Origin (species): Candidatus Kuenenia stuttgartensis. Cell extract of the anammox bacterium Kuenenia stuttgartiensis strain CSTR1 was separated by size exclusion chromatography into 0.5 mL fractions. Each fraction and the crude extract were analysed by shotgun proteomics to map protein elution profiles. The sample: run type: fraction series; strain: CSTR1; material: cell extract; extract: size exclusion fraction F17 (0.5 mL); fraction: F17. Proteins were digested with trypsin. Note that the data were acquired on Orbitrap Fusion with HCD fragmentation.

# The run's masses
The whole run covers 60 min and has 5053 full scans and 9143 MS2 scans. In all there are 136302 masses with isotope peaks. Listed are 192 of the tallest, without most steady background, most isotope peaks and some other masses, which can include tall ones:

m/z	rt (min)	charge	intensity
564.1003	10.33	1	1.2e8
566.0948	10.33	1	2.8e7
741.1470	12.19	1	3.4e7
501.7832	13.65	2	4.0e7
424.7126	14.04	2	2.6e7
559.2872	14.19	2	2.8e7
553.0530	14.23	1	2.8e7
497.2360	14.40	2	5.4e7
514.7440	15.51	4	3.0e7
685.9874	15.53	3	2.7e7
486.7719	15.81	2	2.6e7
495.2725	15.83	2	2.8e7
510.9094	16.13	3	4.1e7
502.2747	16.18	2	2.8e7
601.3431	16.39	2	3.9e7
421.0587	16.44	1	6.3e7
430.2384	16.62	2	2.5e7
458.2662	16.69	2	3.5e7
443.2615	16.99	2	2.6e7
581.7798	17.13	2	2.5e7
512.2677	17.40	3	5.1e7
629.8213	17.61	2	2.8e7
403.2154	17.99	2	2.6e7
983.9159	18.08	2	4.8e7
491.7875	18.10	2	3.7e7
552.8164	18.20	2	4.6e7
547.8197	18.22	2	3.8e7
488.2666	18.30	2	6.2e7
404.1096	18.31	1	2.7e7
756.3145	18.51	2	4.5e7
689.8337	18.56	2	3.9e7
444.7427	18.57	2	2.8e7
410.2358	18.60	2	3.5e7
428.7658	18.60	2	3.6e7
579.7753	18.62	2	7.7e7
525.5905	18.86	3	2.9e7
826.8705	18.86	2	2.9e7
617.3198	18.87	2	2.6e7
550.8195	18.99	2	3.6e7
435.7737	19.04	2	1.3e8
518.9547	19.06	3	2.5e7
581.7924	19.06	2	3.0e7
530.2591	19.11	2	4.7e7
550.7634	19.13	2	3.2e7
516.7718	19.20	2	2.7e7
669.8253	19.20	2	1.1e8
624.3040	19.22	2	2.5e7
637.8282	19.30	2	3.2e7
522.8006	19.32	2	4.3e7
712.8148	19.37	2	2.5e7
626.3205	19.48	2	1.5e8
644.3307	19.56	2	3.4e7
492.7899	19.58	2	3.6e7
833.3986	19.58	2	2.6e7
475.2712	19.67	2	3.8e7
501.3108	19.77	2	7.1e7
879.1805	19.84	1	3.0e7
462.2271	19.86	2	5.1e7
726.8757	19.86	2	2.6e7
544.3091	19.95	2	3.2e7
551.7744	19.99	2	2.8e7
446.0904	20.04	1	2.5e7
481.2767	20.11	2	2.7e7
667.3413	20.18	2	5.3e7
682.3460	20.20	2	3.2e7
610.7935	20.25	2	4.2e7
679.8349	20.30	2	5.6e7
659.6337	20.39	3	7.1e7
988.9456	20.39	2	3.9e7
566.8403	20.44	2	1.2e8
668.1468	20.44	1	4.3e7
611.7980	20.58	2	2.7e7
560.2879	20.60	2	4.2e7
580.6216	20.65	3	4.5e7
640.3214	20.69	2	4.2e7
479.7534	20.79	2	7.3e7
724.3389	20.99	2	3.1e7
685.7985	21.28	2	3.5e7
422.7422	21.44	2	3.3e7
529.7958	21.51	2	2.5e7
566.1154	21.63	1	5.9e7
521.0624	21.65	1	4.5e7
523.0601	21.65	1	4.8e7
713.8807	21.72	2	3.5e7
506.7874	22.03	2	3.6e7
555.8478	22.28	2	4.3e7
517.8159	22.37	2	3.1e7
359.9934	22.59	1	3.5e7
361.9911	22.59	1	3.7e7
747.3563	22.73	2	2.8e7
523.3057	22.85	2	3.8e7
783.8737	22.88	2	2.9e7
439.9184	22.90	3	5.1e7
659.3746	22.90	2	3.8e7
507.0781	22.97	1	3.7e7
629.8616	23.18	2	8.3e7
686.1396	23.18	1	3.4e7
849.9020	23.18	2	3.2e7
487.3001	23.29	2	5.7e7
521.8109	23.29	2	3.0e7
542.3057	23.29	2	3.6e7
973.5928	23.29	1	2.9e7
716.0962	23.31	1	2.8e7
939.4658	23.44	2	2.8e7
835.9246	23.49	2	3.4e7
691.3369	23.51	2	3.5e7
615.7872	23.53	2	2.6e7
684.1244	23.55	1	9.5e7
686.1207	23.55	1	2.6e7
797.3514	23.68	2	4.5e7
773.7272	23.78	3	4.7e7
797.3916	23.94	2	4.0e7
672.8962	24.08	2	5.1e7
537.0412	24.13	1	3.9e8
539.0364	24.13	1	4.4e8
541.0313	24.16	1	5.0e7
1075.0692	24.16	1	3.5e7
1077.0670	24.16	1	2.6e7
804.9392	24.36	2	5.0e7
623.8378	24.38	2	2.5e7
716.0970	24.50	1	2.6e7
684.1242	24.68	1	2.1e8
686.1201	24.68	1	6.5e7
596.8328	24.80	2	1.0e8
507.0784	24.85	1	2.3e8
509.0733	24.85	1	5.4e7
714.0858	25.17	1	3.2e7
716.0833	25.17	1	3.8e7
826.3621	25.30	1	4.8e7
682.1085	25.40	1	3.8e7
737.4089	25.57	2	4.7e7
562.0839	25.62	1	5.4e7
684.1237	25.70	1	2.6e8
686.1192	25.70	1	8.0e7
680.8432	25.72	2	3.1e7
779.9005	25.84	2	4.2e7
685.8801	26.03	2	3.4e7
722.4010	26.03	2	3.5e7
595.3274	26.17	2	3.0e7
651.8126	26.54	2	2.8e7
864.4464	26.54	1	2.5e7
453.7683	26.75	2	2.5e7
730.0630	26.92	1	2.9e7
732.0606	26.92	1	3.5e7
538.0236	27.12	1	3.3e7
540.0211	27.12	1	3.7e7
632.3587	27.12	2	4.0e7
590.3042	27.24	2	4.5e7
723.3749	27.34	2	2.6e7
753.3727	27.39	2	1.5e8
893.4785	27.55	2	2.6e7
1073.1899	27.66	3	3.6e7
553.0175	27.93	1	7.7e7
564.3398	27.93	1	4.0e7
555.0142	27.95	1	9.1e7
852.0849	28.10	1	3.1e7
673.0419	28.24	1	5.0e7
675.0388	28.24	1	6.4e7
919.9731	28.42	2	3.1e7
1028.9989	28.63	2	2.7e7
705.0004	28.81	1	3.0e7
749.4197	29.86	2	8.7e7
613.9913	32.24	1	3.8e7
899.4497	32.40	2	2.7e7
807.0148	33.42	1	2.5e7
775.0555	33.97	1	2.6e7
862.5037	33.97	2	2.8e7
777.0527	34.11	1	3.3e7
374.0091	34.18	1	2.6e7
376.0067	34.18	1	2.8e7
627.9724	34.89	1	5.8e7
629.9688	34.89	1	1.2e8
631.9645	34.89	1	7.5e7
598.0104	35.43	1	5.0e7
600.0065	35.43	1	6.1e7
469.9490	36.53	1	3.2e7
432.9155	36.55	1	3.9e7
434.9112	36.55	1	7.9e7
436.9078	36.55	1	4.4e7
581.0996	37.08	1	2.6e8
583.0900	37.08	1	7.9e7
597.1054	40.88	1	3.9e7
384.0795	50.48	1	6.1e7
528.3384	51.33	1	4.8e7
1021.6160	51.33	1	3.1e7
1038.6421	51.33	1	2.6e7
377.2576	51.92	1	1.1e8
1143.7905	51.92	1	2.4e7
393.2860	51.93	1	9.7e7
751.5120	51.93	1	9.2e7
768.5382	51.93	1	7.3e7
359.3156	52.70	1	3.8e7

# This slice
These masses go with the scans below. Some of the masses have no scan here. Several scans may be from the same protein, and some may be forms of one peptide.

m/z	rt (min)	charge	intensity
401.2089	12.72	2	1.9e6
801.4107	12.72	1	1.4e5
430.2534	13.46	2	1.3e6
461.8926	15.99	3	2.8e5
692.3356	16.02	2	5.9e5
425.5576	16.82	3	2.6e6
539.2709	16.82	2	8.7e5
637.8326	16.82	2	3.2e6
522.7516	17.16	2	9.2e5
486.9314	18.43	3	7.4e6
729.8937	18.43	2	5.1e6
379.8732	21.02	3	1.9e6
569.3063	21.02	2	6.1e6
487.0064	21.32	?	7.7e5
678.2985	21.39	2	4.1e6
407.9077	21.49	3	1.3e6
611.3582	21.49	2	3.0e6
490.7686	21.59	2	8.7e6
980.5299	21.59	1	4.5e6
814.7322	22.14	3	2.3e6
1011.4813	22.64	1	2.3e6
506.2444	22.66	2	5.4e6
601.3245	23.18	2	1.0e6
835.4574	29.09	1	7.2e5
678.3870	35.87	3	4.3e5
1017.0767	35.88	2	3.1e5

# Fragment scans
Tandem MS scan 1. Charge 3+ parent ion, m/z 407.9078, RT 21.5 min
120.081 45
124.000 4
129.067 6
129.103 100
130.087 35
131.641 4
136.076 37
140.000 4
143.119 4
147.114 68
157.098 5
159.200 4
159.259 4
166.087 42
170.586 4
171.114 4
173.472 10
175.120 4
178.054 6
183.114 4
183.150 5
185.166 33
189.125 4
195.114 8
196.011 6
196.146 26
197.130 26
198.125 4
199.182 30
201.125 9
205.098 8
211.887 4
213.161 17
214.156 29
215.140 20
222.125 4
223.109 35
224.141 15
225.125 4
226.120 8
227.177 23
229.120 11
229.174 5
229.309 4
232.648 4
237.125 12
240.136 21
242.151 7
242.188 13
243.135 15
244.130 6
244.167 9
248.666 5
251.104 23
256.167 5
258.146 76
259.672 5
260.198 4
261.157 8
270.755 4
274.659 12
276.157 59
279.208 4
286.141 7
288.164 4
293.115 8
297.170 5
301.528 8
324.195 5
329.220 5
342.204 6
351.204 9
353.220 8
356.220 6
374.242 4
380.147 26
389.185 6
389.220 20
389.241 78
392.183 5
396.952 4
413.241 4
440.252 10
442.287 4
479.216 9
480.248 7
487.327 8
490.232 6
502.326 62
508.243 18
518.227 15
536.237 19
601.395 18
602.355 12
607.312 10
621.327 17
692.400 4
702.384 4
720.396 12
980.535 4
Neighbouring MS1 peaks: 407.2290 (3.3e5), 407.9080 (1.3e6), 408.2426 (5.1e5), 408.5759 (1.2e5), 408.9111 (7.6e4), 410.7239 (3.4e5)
Peak identities: 129.103 [y1-H2O] | 389.241 [y3] | 258.146 [y2-H2O] | 147.114 [y1] | 502.326 [y4] | 276.157 [y2] | 136.076 [immonium Y] | 130.087 [y1-NH3] | 380.147 [internal-SYE] | 508.243 [internal-KSYE] | 601.395 [y5] | 621.327 [b5] | 242.188 [b2] | 720.396 [b6] | 479.216 [internal-SYEV] | 356.220 [internal-LLE] | 342.204 [internal-EVL] | 392.183 [internal-YEV] | 329.220 [b3] | 324.195 [internal-EVL-H2O] | 692.400 [a6] | 980.535 [y8] | 702.384 [b6-H2O]
Ranked matches:
1) IKSYEVLLEK | 0.99
From: Sulfate adenylyltransferase (sat, Q1Q354, Kuenenia stuttgartiensis)

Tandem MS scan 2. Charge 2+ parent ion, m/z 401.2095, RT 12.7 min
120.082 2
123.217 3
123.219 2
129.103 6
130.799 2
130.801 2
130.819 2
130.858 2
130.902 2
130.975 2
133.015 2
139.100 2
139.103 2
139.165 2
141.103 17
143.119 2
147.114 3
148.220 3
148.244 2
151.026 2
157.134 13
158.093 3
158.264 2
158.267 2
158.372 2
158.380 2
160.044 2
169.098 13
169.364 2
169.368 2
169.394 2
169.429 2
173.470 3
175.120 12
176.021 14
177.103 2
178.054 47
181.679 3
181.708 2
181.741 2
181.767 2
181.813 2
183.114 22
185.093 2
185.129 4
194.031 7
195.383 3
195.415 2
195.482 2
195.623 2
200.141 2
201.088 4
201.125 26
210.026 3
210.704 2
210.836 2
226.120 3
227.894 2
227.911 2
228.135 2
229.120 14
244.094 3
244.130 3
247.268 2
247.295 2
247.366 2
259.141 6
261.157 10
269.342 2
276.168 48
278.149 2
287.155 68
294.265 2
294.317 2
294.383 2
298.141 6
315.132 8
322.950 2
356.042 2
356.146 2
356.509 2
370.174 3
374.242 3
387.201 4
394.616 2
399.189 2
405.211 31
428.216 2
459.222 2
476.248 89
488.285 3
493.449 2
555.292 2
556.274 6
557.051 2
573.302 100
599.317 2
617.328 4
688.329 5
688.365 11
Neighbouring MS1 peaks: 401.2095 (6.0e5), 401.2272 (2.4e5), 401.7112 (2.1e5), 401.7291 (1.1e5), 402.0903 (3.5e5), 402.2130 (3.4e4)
Peak identities: 573.302 [y5] | 476.248 [y4] | 287.155 [y5++] | 276.168 [y2] | 405.211 [y3] | 201.125 [a2] | 141.103 [internal-PA-CO] | 229.120 [b2] | 169.098 [internal-PA] | 175.120 [y1] | 298.141 [internal-PAE] | 259.141 [y2-NH3] | 556.274 [y5-NH3] | 688.329 [y6] | 387.201 [y3-H2O] | 201.088 [internal-AE] | 158.093 [y1-NH3] | 555.292 [y5-H2O] | 399.189 [internal-PAET] | 278.149 [y5-H2O++] | 459.222 [y4-NH3]
Ranked matches:
1) LDPAETR | 0.98
From: Sulfate adenylyltransferase (sat, Q1Q354, Kuenenia stuttgartiensis)

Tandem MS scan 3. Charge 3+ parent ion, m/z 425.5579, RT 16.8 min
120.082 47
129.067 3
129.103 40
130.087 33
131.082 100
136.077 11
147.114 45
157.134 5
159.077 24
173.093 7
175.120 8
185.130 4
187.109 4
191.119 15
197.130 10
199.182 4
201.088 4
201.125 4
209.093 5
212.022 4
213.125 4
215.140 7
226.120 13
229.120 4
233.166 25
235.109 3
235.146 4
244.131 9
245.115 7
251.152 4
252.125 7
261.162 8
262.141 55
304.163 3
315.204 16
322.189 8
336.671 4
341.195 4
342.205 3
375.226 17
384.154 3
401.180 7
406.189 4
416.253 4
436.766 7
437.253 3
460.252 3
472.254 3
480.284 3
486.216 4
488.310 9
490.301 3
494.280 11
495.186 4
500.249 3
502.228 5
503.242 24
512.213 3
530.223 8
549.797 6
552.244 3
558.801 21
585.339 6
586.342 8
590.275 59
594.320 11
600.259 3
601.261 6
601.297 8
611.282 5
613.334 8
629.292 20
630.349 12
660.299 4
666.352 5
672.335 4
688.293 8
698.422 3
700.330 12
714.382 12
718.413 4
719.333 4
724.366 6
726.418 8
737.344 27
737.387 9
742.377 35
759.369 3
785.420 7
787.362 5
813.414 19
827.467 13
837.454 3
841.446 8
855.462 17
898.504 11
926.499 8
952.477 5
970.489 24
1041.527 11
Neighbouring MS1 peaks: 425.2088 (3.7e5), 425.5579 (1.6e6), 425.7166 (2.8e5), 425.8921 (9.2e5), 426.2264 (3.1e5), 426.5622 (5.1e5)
Peak identities: 131.082 [a2] | 262.141 [y2] | 147.114 [y1] | 129.103 [y1-H2O] | 130.087 [y1-NH3] | 159.077 [b2] | 558.801 [y9++] | 375.226 [y3] | 494.280 [y8++] | 594.320 [y10++] | 244.131 [y2-H2O] | 488.310 [y4] | 530.223 [internal-EDRE] | 688.293 [b6] | 245.115 [y2-NH3] | 436.766 [y7++] | 401.180 [internal-EDR] | 549.797 [y9-H2O++] | 787.362 [b7] | 660.299 [a6] | 500.249 [internal-DREV] | 342.205 [internal-EVL] | 759.369 [a7]
Ranked matches:
1) SAEDREVLLDK | 0.99
From: Sulfate adenylyltransferase (sat, Q1Q354, Kuenenia stuttgartiensis)

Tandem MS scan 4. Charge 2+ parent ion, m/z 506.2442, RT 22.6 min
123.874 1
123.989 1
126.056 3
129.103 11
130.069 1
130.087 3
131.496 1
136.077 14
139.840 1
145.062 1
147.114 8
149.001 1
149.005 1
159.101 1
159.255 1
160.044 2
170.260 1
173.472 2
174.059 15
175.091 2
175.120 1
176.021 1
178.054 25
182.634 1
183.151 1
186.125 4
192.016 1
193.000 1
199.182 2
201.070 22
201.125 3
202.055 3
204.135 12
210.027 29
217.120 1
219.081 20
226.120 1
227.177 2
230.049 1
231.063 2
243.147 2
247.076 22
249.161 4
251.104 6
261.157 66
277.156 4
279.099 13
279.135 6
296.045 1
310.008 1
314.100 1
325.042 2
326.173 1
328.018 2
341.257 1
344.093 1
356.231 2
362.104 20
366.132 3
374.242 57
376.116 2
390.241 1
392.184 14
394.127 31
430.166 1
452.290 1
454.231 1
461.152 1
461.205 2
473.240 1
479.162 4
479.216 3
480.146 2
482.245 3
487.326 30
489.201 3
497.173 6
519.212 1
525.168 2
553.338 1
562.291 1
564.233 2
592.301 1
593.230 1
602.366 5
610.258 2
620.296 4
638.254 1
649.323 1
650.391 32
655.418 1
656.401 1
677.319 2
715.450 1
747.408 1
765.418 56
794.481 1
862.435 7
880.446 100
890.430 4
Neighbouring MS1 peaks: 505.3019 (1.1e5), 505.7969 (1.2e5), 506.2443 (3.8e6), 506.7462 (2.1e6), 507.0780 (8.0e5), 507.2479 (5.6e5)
Peak identities: 880.446 [y8] | 261.157 [y3] | 374.242 [y4] | 765.418 [y7] | 650.391 [y6] | 394.127 [internal-DDY] | 487.326 [y5] | 247.076 [b2] | 362.104 [b3] | 219.081 [a2] | 136.077 [immonium Y] | 392.184 [internal-DYL] | 279.099 [internal-DY] | 204.135 [y2] | 129.103 [y1-H2O] | 147.114 [y1] | 862.435 [y8-H2O] | 497.173 [a4] | 251.104 [internal-DY-CO] | 277.156 [internal-YL] | 186.125 [y2-H2O] | 249.161 [internal-YL-CO] | 130.087 [y1-NH3] | 231.063 [internal-DD] | 525.168 [b4] | 199.182 [internal-LL-CO] | 227.177 [internal-LL] | 356.231 [y4-H2O] | 610.258 [a5] | 243.147 [y3-H2O] | 638.254 [b5] | 344.093 [b3-H2O] | 747.408 [y7-H2O] | 390.241 [internal-YLL]
Ranked matches:
1) MDDYLLGGK | 0.99
From: Sulfate adenylyltransferase (sat, Q1Q354, Kuenenia stuttgartiensis)

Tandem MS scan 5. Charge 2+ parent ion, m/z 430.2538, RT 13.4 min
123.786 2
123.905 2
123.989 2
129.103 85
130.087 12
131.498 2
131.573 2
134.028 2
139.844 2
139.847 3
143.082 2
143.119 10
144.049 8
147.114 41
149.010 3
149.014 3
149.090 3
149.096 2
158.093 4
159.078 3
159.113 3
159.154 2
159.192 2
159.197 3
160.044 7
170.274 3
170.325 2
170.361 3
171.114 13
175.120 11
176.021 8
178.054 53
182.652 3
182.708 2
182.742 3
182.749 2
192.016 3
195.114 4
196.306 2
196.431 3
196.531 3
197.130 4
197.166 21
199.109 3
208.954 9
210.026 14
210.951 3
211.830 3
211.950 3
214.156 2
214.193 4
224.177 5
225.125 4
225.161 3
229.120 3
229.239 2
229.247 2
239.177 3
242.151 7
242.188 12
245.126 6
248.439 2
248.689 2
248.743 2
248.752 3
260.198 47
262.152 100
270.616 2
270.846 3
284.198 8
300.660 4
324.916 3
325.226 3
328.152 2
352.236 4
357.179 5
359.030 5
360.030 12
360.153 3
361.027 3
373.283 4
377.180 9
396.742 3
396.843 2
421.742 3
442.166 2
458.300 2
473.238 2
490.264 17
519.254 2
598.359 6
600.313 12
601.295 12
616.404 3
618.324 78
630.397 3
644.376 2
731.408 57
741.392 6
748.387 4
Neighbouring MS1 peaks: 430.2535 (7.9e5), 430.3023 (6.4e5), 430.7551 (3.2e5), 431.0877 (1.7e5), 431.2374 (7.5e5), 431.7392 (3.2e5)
Peak identities: 262.152 [y2] | 618.324 [y5] | 731.408 [y6] | 490.264 [y4] | 600.313 [y5-H2O] | 601.295 [y5-NH3] | 242.188 [b2] | 175.120 [y1] | 377.180 [y3] | 245.126 [y2-NH3] | 598.359 [b5] | 224.177 [b2-H2O] | 357.179 [internal-QLD] | 158.093 [y1-NH3] | 214.193 [a2] | 300.660 [y5-H2O++] | 352.236 [b3-H2O] | 421.742 [precursor-NH3++] | 225.161 [b2-NH3] | 360.153 [y3-NH3] | 473.238 [y4-NH3]
Ranked matches:
1) KIQLDSR | 0.99
From: Sulfate adenylyltransferase (sat, Q1Q354, Kuenenia stuttgartiensis)

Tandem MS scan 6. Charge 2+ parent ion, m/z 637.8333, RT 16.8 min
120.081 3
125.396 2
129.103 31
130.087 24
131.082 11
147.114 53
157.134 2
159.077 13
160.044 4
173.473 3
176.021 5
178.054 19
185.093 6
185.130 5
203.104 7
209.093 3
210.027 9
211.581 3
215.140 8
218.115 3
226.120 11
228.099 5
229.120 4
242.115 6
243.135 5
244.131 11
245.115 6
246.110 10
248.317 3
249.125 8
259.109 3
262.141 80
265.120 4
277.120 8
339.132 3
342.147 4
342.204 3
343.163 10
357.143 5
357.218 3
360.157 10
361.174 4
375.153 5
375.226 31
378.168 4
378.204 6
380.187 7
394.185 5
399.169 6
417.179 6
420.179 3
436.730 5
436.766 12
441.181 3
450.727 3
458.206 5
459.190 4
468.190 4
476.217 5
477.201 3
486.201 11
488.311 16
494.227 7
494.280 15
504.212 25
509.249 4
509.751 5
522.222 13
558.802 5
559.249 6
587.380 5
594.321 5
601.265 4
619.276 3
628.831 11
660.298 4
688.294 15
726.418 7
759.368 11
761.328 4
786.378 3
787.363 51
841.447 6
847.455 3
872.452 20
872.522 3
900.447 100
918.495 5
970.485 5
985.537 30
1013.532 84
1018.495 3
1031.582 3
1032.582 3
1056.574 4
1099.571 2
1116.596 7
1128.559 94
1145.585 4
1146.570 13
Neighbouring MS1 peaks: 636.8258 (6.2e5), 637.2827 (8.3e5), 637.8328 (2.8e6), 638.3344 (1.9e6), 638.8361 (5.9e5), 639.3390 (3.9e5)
Same neutral mass as scan 3, at another charge and at about the same time. Shared peaks include that scan's y1, y2, y3, y4, y7++, y8++, y9++ and y10++.
Peak identities: 900.447 [b8] | 1128.559 [b10] | 1013.532 [b9] | 262.141 [y2] | 147.114 [y1] | 787.363 [b7] | 375.226 [y3] | 129.103 [y1-H2O] | 985.537 [a9] | 130.087 [y1-NH3] | 872.452 [a8] | 488.311 [y4] | 494.280 [y8++] | 688.294 [b6] | 159.077 [b2] | 436.766 [y7++] | 628.831 [precursor-H2O++] | 244.131 [y2-H2O] | 759.368 [a7] | 131.082 [a2] | 1116.596 [y9] | 245.115 [y2-NH3] | 559.249 [b5] | 594.321 [y10++] | 558.802 [y9++] | 394.185 [b7++] | 587.380 [y5] | 229.120 [internal-EV] | 660.298 [a6] | 872.522 [y7] | 357.218 [y3-H2O] | 342.204 [internal-EVL] | 450.727 [b8++] | 1099.571 [y9-NH3]
Ranked matches:
1) SAEDREVLLDK | 0.99
From: Sulfate adenylyltransferase (sat, Q1Q354, Kuenenia stuttgartiensis)

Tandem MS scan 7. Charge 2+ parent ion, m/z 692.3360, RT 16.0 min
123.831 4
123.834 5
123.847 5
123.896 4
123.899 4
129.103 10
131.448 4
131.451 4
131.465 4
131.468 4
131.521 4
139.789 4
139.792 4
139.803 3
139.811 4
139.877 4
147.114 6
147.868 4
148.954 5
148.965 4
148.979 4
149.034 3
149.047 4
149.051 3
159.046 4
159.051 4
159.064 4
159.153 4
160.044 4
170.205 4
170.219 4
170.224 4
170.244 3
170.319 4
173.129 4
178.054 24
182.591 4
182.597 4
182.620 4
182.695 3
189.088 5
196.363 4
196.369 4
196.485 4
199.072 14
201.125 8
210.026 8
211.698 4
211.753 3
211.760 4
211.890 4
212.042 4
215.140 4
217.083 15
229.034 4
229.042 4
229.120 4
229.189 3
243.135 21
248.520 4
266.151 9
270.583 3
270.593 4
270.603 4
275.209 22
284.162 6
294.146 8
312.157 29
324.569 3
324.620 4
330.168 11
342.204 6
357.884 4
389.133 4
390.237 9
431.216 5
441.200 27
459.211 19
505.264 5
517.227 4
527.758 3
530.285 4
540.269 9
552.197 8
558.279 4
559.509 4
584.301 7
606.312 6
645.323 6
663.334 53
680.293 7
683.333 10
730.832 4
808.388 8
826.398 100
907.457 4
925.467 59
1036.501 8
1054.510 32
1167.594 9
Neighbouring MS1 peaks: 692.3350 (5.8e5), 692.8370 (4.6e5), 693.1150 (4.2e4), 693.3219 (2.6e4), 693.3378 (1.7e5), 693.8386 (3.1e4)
Peak identities: 826.398 [y7] | 925.467 [y8] | 663.334 [y6] | 1054.510 [y9] | 312.157 [b3-H2O] | 441.200 [b4-H2O] | 275.209 [y2] | 243.135 [internal-LE] | 459.211 [b4] | 217.083 [b2] | 199.072 [b2-H2O] | 330.168 [b3] | 683.333 [precursor-H2O++] | 129.103 [y1-H2O] | 390.237 [y3] | 540.269 [b5-H2O] | 1167.594 [y10] | 808.388 [y7-H2O] | 201.125 [internal-SL] | 1036.501 [y9-H2O] | 584.301 [y10++] | 147.114 [y1] | 342.204 [internal-LEV] | 606.312 [y5] | 645.323 [y6-H2O] | 431.216 [a4] | 189.088 [a2] | 505.264 [y4] | 558.279 [b5] | 389.133 [internal-GTDD] | 907.457 [y8-H2O] | 530.285 [a5] | 215.140 [internal-LE-CO] | 229.120 [internal-EV] | 173.129 [internal-SL-CO] | 527.758 [y9++]
Ranked matches:
1) ESLEVYGTDDKK | 0.99
From: Sulfate adenylyltransferase (sat, Q1Q354, Kuenenia stuttgartiensis)

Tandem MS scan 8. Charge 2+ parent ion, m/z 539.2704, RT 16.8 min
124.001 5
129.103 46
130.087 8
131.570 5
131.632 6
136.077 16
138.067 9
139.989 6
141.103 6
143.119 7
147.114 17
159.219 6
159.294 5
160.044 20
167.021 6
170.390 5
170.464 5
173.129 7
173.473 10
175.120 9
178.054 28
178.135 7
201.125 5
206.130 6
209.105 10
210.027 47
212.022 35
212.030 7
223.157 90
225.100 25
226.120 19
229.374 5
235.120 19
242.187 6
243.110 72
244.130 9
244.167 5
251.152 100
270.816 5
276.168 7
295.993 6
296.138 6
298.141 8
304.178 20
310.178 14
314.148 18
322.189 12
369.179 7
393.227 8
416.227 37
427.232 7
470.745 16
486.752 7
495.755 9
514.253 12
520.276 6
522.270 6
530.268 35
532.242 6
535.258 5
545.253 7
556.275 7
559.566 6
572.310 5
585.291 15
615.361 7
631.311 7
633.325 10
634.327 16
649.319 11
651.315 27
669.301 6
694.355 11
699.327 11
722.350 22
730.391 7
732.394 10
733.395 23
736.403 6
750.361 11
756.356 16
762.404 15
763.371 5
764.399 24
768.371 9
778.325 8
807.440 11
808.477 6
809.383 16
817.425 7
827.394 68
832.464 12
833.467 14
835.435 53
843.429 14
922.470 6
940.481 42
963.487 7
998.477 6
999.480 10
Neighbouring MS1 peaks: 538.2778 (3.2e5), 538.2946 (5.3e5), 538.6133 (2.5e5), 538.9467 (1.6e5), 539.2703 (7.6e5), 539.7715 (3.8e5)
Peak identities: 129.103 [y1-H2O] | 940.481 [y8] | 530.268 [precursor-H2O++] | 235.120 [b2] | 147.114 [y1] | 136.077 [immonium Y] | 470.745 [y8++] | 843.429 [y7] | 310.178 [y2] | 750.361 [b7-H2O] | 768.371 [b7] | 130.087 [y1-NH3] | 669.301 [b6] | 922.470 [y8-H2O] | 572.310 [y4]
Ranked matches:
1) HPGVDYVYK | 0.85
From: Sulfate adenylyltransferase (sat, Q1Q354, Kuenenia stuttgartiensis)

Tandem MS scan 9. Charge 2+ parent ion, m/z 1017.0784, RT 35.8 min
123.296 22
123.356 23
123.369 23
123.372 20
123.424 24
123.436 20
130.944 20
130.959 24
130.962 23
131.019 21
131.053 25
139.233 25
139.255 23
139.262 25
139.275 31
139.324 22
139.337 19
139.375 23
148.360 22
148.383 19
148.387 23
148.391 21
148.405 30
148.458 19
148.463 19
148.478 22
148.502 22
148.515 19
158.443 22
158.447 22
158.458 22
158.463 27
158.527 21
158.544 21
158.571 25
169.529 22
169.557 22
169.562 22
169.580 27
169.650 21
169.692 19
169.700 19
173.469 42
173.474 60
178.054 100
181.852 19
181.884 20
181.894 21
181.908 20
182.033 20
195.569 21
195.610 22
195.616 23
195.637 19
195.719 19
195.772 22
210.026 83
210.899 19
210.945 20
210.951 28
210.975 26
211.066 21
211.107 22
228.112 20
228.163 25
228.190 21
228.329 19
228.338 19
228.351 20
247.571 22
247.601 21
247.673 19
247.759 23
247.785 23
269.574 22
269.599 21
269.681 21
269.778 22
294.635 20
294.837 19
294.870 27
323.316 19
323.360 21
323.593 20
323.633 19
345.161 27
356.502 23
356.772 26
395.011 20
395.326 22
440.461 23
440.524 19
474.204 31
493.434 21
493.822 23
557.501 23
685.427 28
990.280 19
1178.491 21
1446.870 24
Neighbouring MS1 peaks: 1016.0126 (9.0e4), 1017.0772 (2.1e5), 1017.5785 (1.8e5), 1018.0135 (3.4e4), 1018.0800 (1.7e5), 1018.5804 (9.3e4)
Peak identities: 474.204 [b4] | 685.427 [y7] | 345.161 [b3] | 1446.870 [y14]
Ranked matches:
1) C[Carbamidomethyl]ALEIVDAILLHPLVGATK | 0.60
From: Sulfate adenylyltransferase (sat, Q1Q354, Kuenenia stuttgartiensis), if the peptide is right

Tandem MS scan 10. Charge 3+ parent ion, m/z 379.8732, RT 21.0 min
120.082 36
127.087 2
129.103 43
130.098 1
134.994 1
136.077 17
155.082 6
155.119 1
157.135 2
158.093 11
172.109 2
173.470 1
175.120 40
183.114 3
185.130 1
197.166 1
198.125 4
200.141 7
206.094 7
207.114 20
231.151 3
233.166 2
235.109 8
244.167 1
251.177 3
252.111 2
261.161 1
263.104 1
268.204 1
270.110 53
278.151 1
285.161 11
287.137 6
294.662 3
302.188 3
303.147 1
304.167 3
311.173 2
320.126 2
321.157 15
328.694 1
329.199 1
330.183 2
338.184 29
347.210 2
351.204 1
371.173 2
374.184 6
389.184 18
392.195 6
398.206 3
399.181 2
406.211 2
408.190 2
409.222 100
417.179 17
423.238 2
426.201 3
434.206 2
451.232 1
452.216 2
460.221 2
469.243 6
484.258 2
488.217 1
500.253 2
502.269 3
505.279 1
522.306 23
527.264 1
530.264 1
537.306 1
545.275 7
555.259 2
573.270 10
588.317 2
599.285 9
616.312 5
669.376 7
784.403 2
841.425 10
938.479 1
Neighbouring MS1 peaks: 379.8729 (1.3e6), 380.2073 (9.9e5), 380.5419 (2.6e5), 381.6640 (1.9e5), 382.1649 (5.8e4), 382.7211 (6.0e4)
Peak identities: 409.222 [y3] | 270.110 [internal-PGD] | 175.120 [y1] | 120.082 [immonium F] | 338.184 [y2] | 522.306 [y4] | 207.114 [internal-AY-CO] | 417.179 [internal-PGDF] | 136.077 [immonium Y] | 321.157 [y2-NH3] | 158.093 [y1-NH3] | 841.425 [y7] | 599.285 [b6-NH3] | 235.109 [internal-AY] | 200.141 [b2] | 669.376 [y5] | 155.082 [internal-PG] | 469.243 [b5] | 392.195 [y3-NH3] | 616.312 [b6] | 183.114 [b2-NH3] | 398.206 [internal-KPGD] | 127.087 [internal-PG-CO] | 784.403 [y6] | 588.317 [a6] | 320.126 [internal-GDF] | 452.216 [b5-NH3] | 233.166 [internal-FL-CO] | 157.135 [internal-LA-CO] | 530.264 [internal-PGDFL] | 261.161 [internal-FL] | 505.279 [y4-NH3] | 263.104 [internal-DF] | 185.130 [internal-LA] | 451.232 [b5-H2O] | 938.479 [y8]
Ranked matches:
1) AKPGDFLAYR | 0.98
From: Sulfate adenylyltransferase (sat, Q1Q354, Kuenenia stuttgartiensis)

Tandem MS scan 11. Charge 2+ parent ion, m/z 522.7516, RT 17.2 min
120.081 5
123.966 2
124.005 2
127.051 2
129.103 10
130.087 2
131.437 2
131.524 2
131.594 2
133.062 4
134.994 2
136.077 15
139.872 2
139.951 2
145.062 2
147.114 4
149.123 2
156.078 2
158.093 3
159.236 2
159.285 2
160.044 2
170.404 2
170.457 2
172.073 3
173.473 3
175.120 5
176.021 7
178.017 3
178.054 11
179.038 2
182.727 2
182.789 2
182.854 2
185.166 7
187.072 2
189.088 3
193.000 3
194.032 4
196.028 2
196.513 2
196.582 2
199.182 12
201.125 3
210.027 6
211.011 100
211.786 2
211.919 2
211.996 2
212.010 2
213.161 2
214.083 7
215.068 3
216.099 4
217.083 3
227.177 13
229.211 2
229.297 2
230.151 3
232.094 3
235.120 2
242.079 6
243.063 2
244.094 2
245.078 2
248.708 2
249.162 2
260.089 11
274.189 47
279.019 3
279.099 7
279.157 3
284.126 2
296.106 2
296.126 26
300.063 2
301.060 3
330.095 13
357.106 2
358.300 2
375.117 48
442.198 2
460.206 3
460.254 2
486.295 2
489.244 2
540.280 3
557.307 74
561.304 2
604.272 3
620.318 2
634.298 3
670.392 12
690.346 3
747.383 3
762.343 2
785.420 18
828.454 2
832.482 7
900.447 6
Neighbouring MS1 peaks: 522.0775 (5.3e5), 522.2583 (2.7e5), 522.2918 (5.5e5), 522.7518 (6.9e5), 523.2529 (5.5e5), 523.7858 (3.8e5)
Peak identities: 557.307 [y5] | 375.117 [b3] | 274.189 [y2] | 785.420 [y7] | 670.392 [y6] | 260.089 [b2] | 242.079 [b2-H2O] | 900.447 [y8] | 175.120 [y1] | 158.093 [y1-NH3] | 279.157 [y5++] | 540.280 [y5-NH3] | 232.094 [a2] | 284.126 [internal-PAD] | 357.106 [b3-H2O] | 460.254 [y4] | 145.062 [b1]
Ranked matches:
1) [Carbamidomethyl]-SDDIPADVR | 0.85
From: Sulfate adenylyltransferase (sat, Q1Q354, Kuenenia stuttgartiensis)

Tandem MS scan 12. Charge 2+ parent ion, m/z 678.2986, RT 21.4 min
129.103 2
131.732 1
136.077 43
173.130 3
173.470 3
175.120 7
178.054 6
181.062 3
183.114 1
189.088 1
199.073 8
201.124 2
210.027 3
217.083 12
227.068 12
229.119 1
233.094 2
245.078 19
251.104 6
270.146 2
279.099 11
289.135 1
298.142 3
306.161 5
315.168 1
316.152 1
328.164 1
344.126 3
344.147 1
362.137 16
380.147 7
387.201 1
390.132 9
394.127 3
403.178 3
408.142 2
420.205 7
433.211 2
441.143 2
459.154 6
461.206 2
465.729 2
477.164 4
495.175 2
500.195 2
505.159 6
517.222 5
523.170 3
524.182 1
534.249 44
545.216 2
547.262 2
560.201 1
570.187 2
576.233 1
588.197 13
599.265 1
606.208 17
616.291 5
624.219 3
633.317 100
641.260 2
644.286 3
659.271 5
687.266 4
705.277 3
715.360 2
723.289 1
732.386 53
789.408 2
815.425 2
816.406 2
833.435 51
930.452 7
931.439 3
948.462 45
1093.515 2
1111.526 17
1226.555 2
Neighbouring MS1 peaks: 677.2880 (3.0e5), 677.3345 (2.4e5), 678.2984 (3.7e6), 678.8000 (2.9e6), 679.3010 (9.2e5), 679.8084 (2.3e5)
Peak identities: 633.317 [y5] | 732.386 [y6] | 833.435 [y7] | 948.462 [y8] | 534.249 [y4] | 136.077 [immonium Y] | 245.078 [b2] | 606.208 [b5-H2O] | 1111.526 [y9] | 217.083 [a2] | 227.068 [b2-H2O] | 279.099 [internal-DY] | 390.132 [b3-H2O] | 175.120 [y1] | 420.205 [y3] | 930.452 [y8-H2O] | 380.147 [a3] | 251.104 [internal-DY-CO] | 505.159 [b4-H2O] | 616.291 [y5-NH3] | 517.222 [y4-NH3] | 306.161 [y2] | 523.170 [b4] | 624.219 [b5] | 298.142 [internal-DTV-H2O] | 705.277 [b6-H2O] | 403.178 [y3-NH3] | 931.439 [y8-NH3] | 173.130 [internal-TV-CO] | 394.127 [internal-DYD] | 1226.555 [y10] | 815.425 [y7-H2O] | 816.406 [y7-NH3] | 201.124 [internal-TV] | 715.360 [y6-NH3] | 465.729 [y8-H2O++] | 495.175 [a4] | 408.142 [b3] | 1093.515 [y9-H2O] | 547.262 [y9-H2O++] | 328.164 [internal-VNN] | 289.135 [y2-NH3] | 723.289 [b6] | 316.152 [internal-DTV] | 183.114 [internal-TV-H2O]
Ranked matches:
1) EDYDTVVNNMR | 0.99
From: Sulfate adenylyltransferase (sat, Q1Q354, Kuenenia stuttgartiensis)

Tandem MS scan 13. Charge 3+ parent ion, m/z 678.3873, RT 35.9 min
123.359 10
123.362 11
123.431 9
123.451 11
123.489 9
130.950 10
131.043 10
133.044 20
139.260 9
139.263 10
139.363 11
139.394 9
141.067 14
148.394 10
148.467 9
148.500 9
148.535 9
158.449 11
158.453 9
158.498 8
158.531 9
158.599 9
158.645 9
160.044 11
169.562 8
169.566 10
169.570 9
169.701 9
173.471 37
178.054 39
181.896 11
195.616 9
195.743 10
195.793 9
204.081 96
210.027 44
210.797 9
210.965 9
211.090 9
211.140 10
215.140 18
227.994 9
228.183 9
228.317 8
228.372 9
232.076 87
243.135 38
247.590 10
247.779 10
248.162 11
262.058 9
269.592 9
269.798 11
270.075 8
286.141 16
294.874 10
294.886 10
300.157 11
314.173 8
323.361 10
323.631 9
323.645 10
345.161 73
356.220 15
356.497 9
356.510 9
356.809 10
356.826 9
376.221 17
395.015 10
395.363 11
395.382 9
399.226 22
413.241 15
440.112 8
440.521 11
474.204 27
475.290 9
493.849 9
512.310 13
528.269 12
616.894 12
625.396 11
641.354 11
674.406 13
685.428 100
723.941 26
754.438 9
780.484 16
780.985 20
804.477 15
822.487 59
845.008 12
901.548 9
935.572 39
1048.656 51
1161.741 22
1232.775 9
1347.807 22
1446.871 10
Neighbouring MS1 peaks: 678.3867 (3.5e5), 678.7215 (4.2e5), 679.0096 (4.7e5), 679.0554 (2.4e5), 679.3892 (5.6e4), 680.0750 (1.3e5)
Peak identities: 685.428 [y7] | 204.081 [a2] | 232.076 [b2] | 345.161 [b3] | 822.487 [y8] | 1048.656 [y10] | 935.572 [y9] | 243.135 [internal-LE] | 474.204 [b4] | 723.941 [y14++] | 1161.741 [y11] | 399.226 [internal-IVDA] | 1347.807 [y13] | 780.985 [y15++ 13C] | 133.044 [a1] | 215.140 [internal-LE-CO] | 376.221 [y4] | 780.484 [y15++] | 286.141 [internal-VDA] | 413.241 [internal-DAIL] | 804.477 [y8-H2O] | 356.220 [internal-LEI] | 674.406 [y13++] | 845.008 [y16++] | 616.894 [y12++] | 300.157 [internal-DAI] | 248.162 [y2] | 1446.871 [y14] | 475.290 [y5] | 1232.775 [y12] | 901.548 [y17++] | 314.173 [internal-ALE]
Ranked matches:
1) C[Carbamidomethyl]ALEIVDAILLHPLVGATK | 0.99
From: Sulfate adenylyltransferase (sat, Q1Q354, Kuenenia stuttgartiensis)

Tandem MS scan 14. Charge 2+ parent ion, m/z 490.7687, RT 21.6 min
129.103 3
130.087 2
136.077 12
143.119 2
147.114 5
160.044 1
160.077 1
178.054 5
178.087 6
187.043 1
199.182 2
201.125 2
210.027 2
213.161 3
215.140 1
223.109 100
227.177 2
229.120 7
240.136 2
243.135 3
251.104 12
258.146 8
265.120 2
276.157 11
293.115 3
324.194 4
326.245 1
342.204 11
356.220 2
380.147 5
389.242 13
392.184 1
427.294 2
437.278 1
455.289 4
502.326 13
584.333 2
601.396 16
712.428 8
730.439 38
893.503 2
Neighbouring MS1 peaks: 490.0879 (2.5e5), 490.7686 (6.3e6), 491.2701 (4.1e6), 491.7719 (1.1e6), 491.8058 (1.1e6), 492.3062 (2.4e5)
Relative to scan 1, this peptide measures about 241.18 Da lighter. Shared peaks include scan 1's y1, y2, y3, y4 and y5. Moved by the same mass: scan 1's b5 to 380.147 (b3 here).
Peak identities: 223.109 [a2] | 730.439 [y6] | 601.396 [y5] | 389.242 [y3] | 502.326 [y4] | 136.077 [immonium Y] | 251.104 [b2] | 342.204 [internal-EVL] | 276.157 [y2] | 712.428 [y6-H2O] | 258.146 [y2-H2O] | 229.120 [internal-EV] | 147.114 [y1] | 380.147 [b3] | 455.289 [internal-EVLL] | 324.194 [internal-EVL-H2O] | 243.135 [internal-LE] | 129.103 [y1-H2O] | 293.115 [internal-YE] | 213.161 [internal-VL] | 227.177 [internal-LL] | 201.125 [internal-EV-CO] | 265.120 [internal-YE-CO] | 356.220 [internal-LLE] | 893.503 [y7] | 199.182 [internal-LL-CO] | 130.087 [y1-NH3] | 326.245 [internal-VLL] | 215.140 [internal-LE-CO] | 392.184 [internal-YEV]
Ranked matches:
1) SYEVLLEK | 0.99
From: Sulfate adenylyltransferase (sat, Q1Q354, Kuenenia stuttgartiensis)

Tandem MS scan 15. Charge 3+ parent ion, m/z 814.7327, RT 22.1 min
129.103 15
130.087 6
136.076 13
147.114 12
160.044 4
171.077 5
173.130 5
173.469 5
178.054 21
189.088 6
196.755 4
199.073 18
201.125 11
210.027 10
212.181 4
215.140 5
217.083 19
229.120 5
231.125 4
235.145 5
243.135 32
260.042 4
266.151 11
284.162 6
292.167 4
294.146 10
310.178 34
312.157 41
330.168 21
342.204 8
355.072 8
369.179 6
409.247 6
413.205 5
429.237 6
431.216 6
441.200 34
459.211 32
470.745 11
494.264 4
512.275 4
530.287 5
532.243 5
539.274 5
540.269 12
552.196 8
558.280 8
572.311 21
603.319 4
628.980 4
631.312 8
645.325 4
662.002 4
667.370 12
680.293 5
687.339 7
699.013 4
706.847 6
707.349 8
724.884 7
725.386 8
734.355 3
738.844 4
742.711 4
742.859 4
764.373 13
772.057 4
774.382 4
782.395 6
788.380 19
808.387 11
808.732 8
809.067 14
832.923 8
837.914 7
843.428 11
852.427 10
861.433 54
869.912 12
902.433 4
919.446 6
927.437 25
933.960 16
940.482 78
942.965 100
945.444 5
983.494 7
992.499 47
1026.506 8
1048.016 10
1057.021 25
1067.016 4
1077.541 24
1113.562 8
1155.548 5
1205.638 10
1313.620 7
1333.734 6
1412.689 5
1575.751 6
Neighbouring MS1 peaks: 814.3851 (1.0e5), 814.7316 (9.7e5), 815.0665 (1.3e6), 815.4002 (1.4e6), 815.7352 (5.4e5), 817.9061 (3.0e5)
Against scan 7, this peptide measures about 1058.52 Da heavier. The peaks in common include that scan's b2, b3, b4, b5 and y1. Moved by the same mass, divided by the ion's charge: scan 7's y2 to 1333.734 (y11 here), y9++ to 1057.021 (y18++ here), y10++ to 1113.562 (y19++ here).
Peak identities: 942.965 [y16++] | 940.482 [y8] | 861.433 [y15++] | 992.499 [y17++] | 312.157 [b3-H2O] | 441.200 [b4-H2O] | 310.178 [y2] | 459.211 [b4] | 243.135 [internal-LE] | 1057.021 [y18++] | 927.437 [b17-NH3++] | 1077.541 [y9] | 330.168 [b3] | 572.311 [y4] | 217.083 [b2] | 199.073 [b2-H2O] | 933.960 [y16-H2O++] | 129.103 [y1-H2O] | 809.067 [precursor-NH3+++] | 136.076 [immonium Y] | 147.114 [y1] | 540.269 [b5-H2O] | 667.370 [y11++] | 843.428 [y7] | 470.745 [y8++] | 201.125 [internal-SL] | 1048.016 [y18-H2O++] | 852.427 [y15-H2O++] | 1205.638 [y10] | 342.204 [internal-LEV] | 725.386 [y12++ 13C] | 558.280 [b5] | 808.732 [precursor-H2O+++] | 832.923 [y14++] | 1113.562 [y19++] | 631.312 [internal-PGVDYV] | 983.494 [y17-H2O++] | 724.884 [y12++] | 687.339 [y5] | 431.216 [a4] | 409.247 [y3] | 189.088 [a2] | 429.237 [internal-SLEV] | 130.087 [y1-NH3] | 782.395 [y13++] | 369.179 [internal-PGVD] | 1333.734 [y11] | 229.120 [internal-EV] | 539.274 [y9++] | 173.130 [internal-SL-CO] | 215.140 [internal-LE-CO] | 532.243 [internal-PGVDY] | 530.287 [a5] | 742.859 [b13-H2O++] | 292.167 [y2-H2O] | 603.319 [y10++] | 1067.016 [b19++] | 742.711 [y19+++]
Ranked matches:
1) ESLEVYGTDDKKHPGVDYVYK | 0.99
From: Sulfate adenylyltransferase (sat, Q1Q354, Kuenenia stuttgartiensis)

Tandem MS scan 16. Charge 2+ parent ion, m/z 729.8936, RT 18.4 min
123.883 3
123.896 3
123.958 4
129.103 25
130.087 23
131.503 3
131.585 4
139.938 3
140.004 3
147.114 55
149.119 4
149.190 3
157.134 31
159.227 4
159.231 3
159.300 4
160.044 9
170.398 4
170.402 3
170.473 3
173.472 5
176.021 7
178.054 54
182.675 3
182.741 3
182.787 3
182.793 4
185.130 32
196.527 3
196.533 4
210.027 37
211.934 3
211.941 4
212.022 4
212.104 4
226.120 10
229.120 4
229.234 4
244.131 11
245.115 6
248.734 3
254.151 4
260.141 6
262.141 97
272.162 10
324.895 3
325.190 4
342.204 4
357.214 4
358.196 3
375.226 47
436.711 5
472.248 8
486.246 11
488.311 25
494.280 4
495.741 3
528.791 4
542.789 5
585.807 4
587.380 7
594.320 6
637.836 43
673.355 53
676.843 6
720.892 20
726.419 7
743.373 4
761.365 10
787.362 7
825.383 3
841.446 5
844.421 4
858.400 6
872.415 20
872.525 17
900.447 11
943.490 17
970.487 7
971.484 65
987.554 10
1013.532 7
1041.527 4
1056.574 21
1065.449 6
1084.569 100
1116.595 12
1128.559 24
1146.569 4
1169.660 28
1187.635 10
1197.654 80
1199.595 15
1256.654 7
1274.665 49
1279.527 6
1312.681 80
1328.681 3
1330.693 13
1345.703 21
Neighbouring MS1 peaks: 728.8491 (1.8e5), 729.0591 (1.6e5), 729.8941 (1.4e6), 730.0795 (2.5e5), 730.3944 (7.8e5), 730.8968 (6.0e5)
Relative to scan 6, the neutral mass is about 184.12 Da heavier. The peaks in common include that scan's y2, y3, y4, y5, y7, y8++, y9 and y10++. Shifted by that mass, divided by the ion's charge: scan 6's b5 to 743.373 (b7 here), b6 to 872.415 (b8 here), b7 to 971.484 (b9 here), b7++ to 486.246 (b9++ here), b8 to 1084.569 (b10 here).
Peak identities: 1084.569 [b10] | 262.141 [y2] | 1312.681 [b12] | 1197.654 [b11] | 971.484 [b9] | 147.114 [y1] | 673.355 [y12++] | 1274.665 [y11] | 375.226 [y3] | 637.836 [y11++] | 185.130 [b2] | 157.134 [a2] | 1169.660 [a11] | 129.103 [y1-H2O] | 488.311 [y4] | 130.087 [y1-NH3] | 1056.574 [a10] | 1345.703 [y12] | 872.415 [b8] | 720.892 [precursor-H2O++] | 943.490 [a9] | 872.525 [y7] | 1116.595 [y9] | 486.246 [b9++] | 244.131 [y2-H2O] | 272.162 [b3] | 987.554 [y8] | 1187.635 [y10] | 587.380 [y5] | 1256.654 [y11-H2O] | 594.320 [y10++] | 245.115 [y2-NH3] | 436.711 [b8++] | 542.789 [b10++] | 743.373 [b7] | 254.151 [b3-H2O] | 325.190 [b4-H2O] | 342.204 [internal-EVL] | 844.421 [a8] | 494.280 [y8++] | 585.807 [y10-NH3++] | 229.120 [internal-EV] | 357.214 [y3-H2O] | 358.196 [y3-NH3] | 1328.681 [y12-NH3]
Ranked matches:
1) IASAEDREVLLDK | 0.99
From: Sulfate adenylyltransferase (sat, Q1Q354, Kuenenia stuttgartiensis)

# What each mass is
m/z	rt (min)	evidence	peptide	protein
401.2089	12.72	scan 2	LDPAETR	sat
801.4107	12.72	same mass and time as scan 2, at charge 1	LDPAETR	sat
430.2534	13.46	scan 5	KIQLDSR	sat
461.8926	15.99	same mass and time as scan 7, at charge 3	ESLEVYGTDDKK	sat
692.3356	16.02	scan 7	ESLEVYGTDDKK	sat
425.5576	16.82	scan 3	SAEDREVLLDK	sat
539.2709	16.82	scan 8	HPGVDYVYK	sat
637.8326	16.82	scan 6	SAEDREVLLDK	sat
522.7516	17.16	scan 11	[Carbamidomethyl]-SDDIPADVR	sat
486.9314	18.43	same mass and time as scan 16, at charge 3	IASAEDREVLLDK	sat
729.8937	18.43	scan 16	IASAEDREVLLDK	sat
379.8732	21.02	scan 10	AKPGDFLAYR	sat
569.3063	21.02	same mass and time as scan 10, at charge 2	AKPGDFLAYR	sat
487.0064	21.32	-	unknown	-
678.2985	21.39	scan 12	EDYDTVVNNMR	sat
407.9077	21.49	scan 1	IKSYEVLLEK	sat
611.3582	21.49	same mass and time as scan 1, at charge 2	IKSYEVLLEK	sat
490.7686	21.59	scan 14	SYEVLLEK	sat
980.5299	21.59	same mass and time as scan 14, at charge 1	SYEVLLEK	sat
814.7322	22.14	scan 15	ESLEVYGTDDKKHPGVDYVYK	sat
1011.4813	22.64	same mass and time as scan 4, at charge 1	MDDYLLGGK	sat
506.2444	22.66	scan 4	MDDYLLGGK	sat
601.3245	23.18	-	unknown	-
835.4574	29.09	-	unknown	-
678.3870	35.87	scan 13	C[Carbamidomethyl]ALEIVDAILLHPLVGATK	sat
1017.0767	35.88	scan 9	C[Carbamidomethyl]ALEIVDAILLHPLVGATK (uncertain)	sat, if the peptide is right

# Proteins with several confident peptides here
- Scans 1, 2, 3, 4, 5, 6, 7, 8, 10, 11, 12, 13, 14, 15 and 16: 14 peptides of Sulfate adenylyltransferase (sat, Q1Q354, Kuenenia stuttgartiensis). These scans cover residues 16-28, 36-42, 65-75, 130-159, 166-182 and 212-249 of its 389 residues. Scan 9 may belong here too.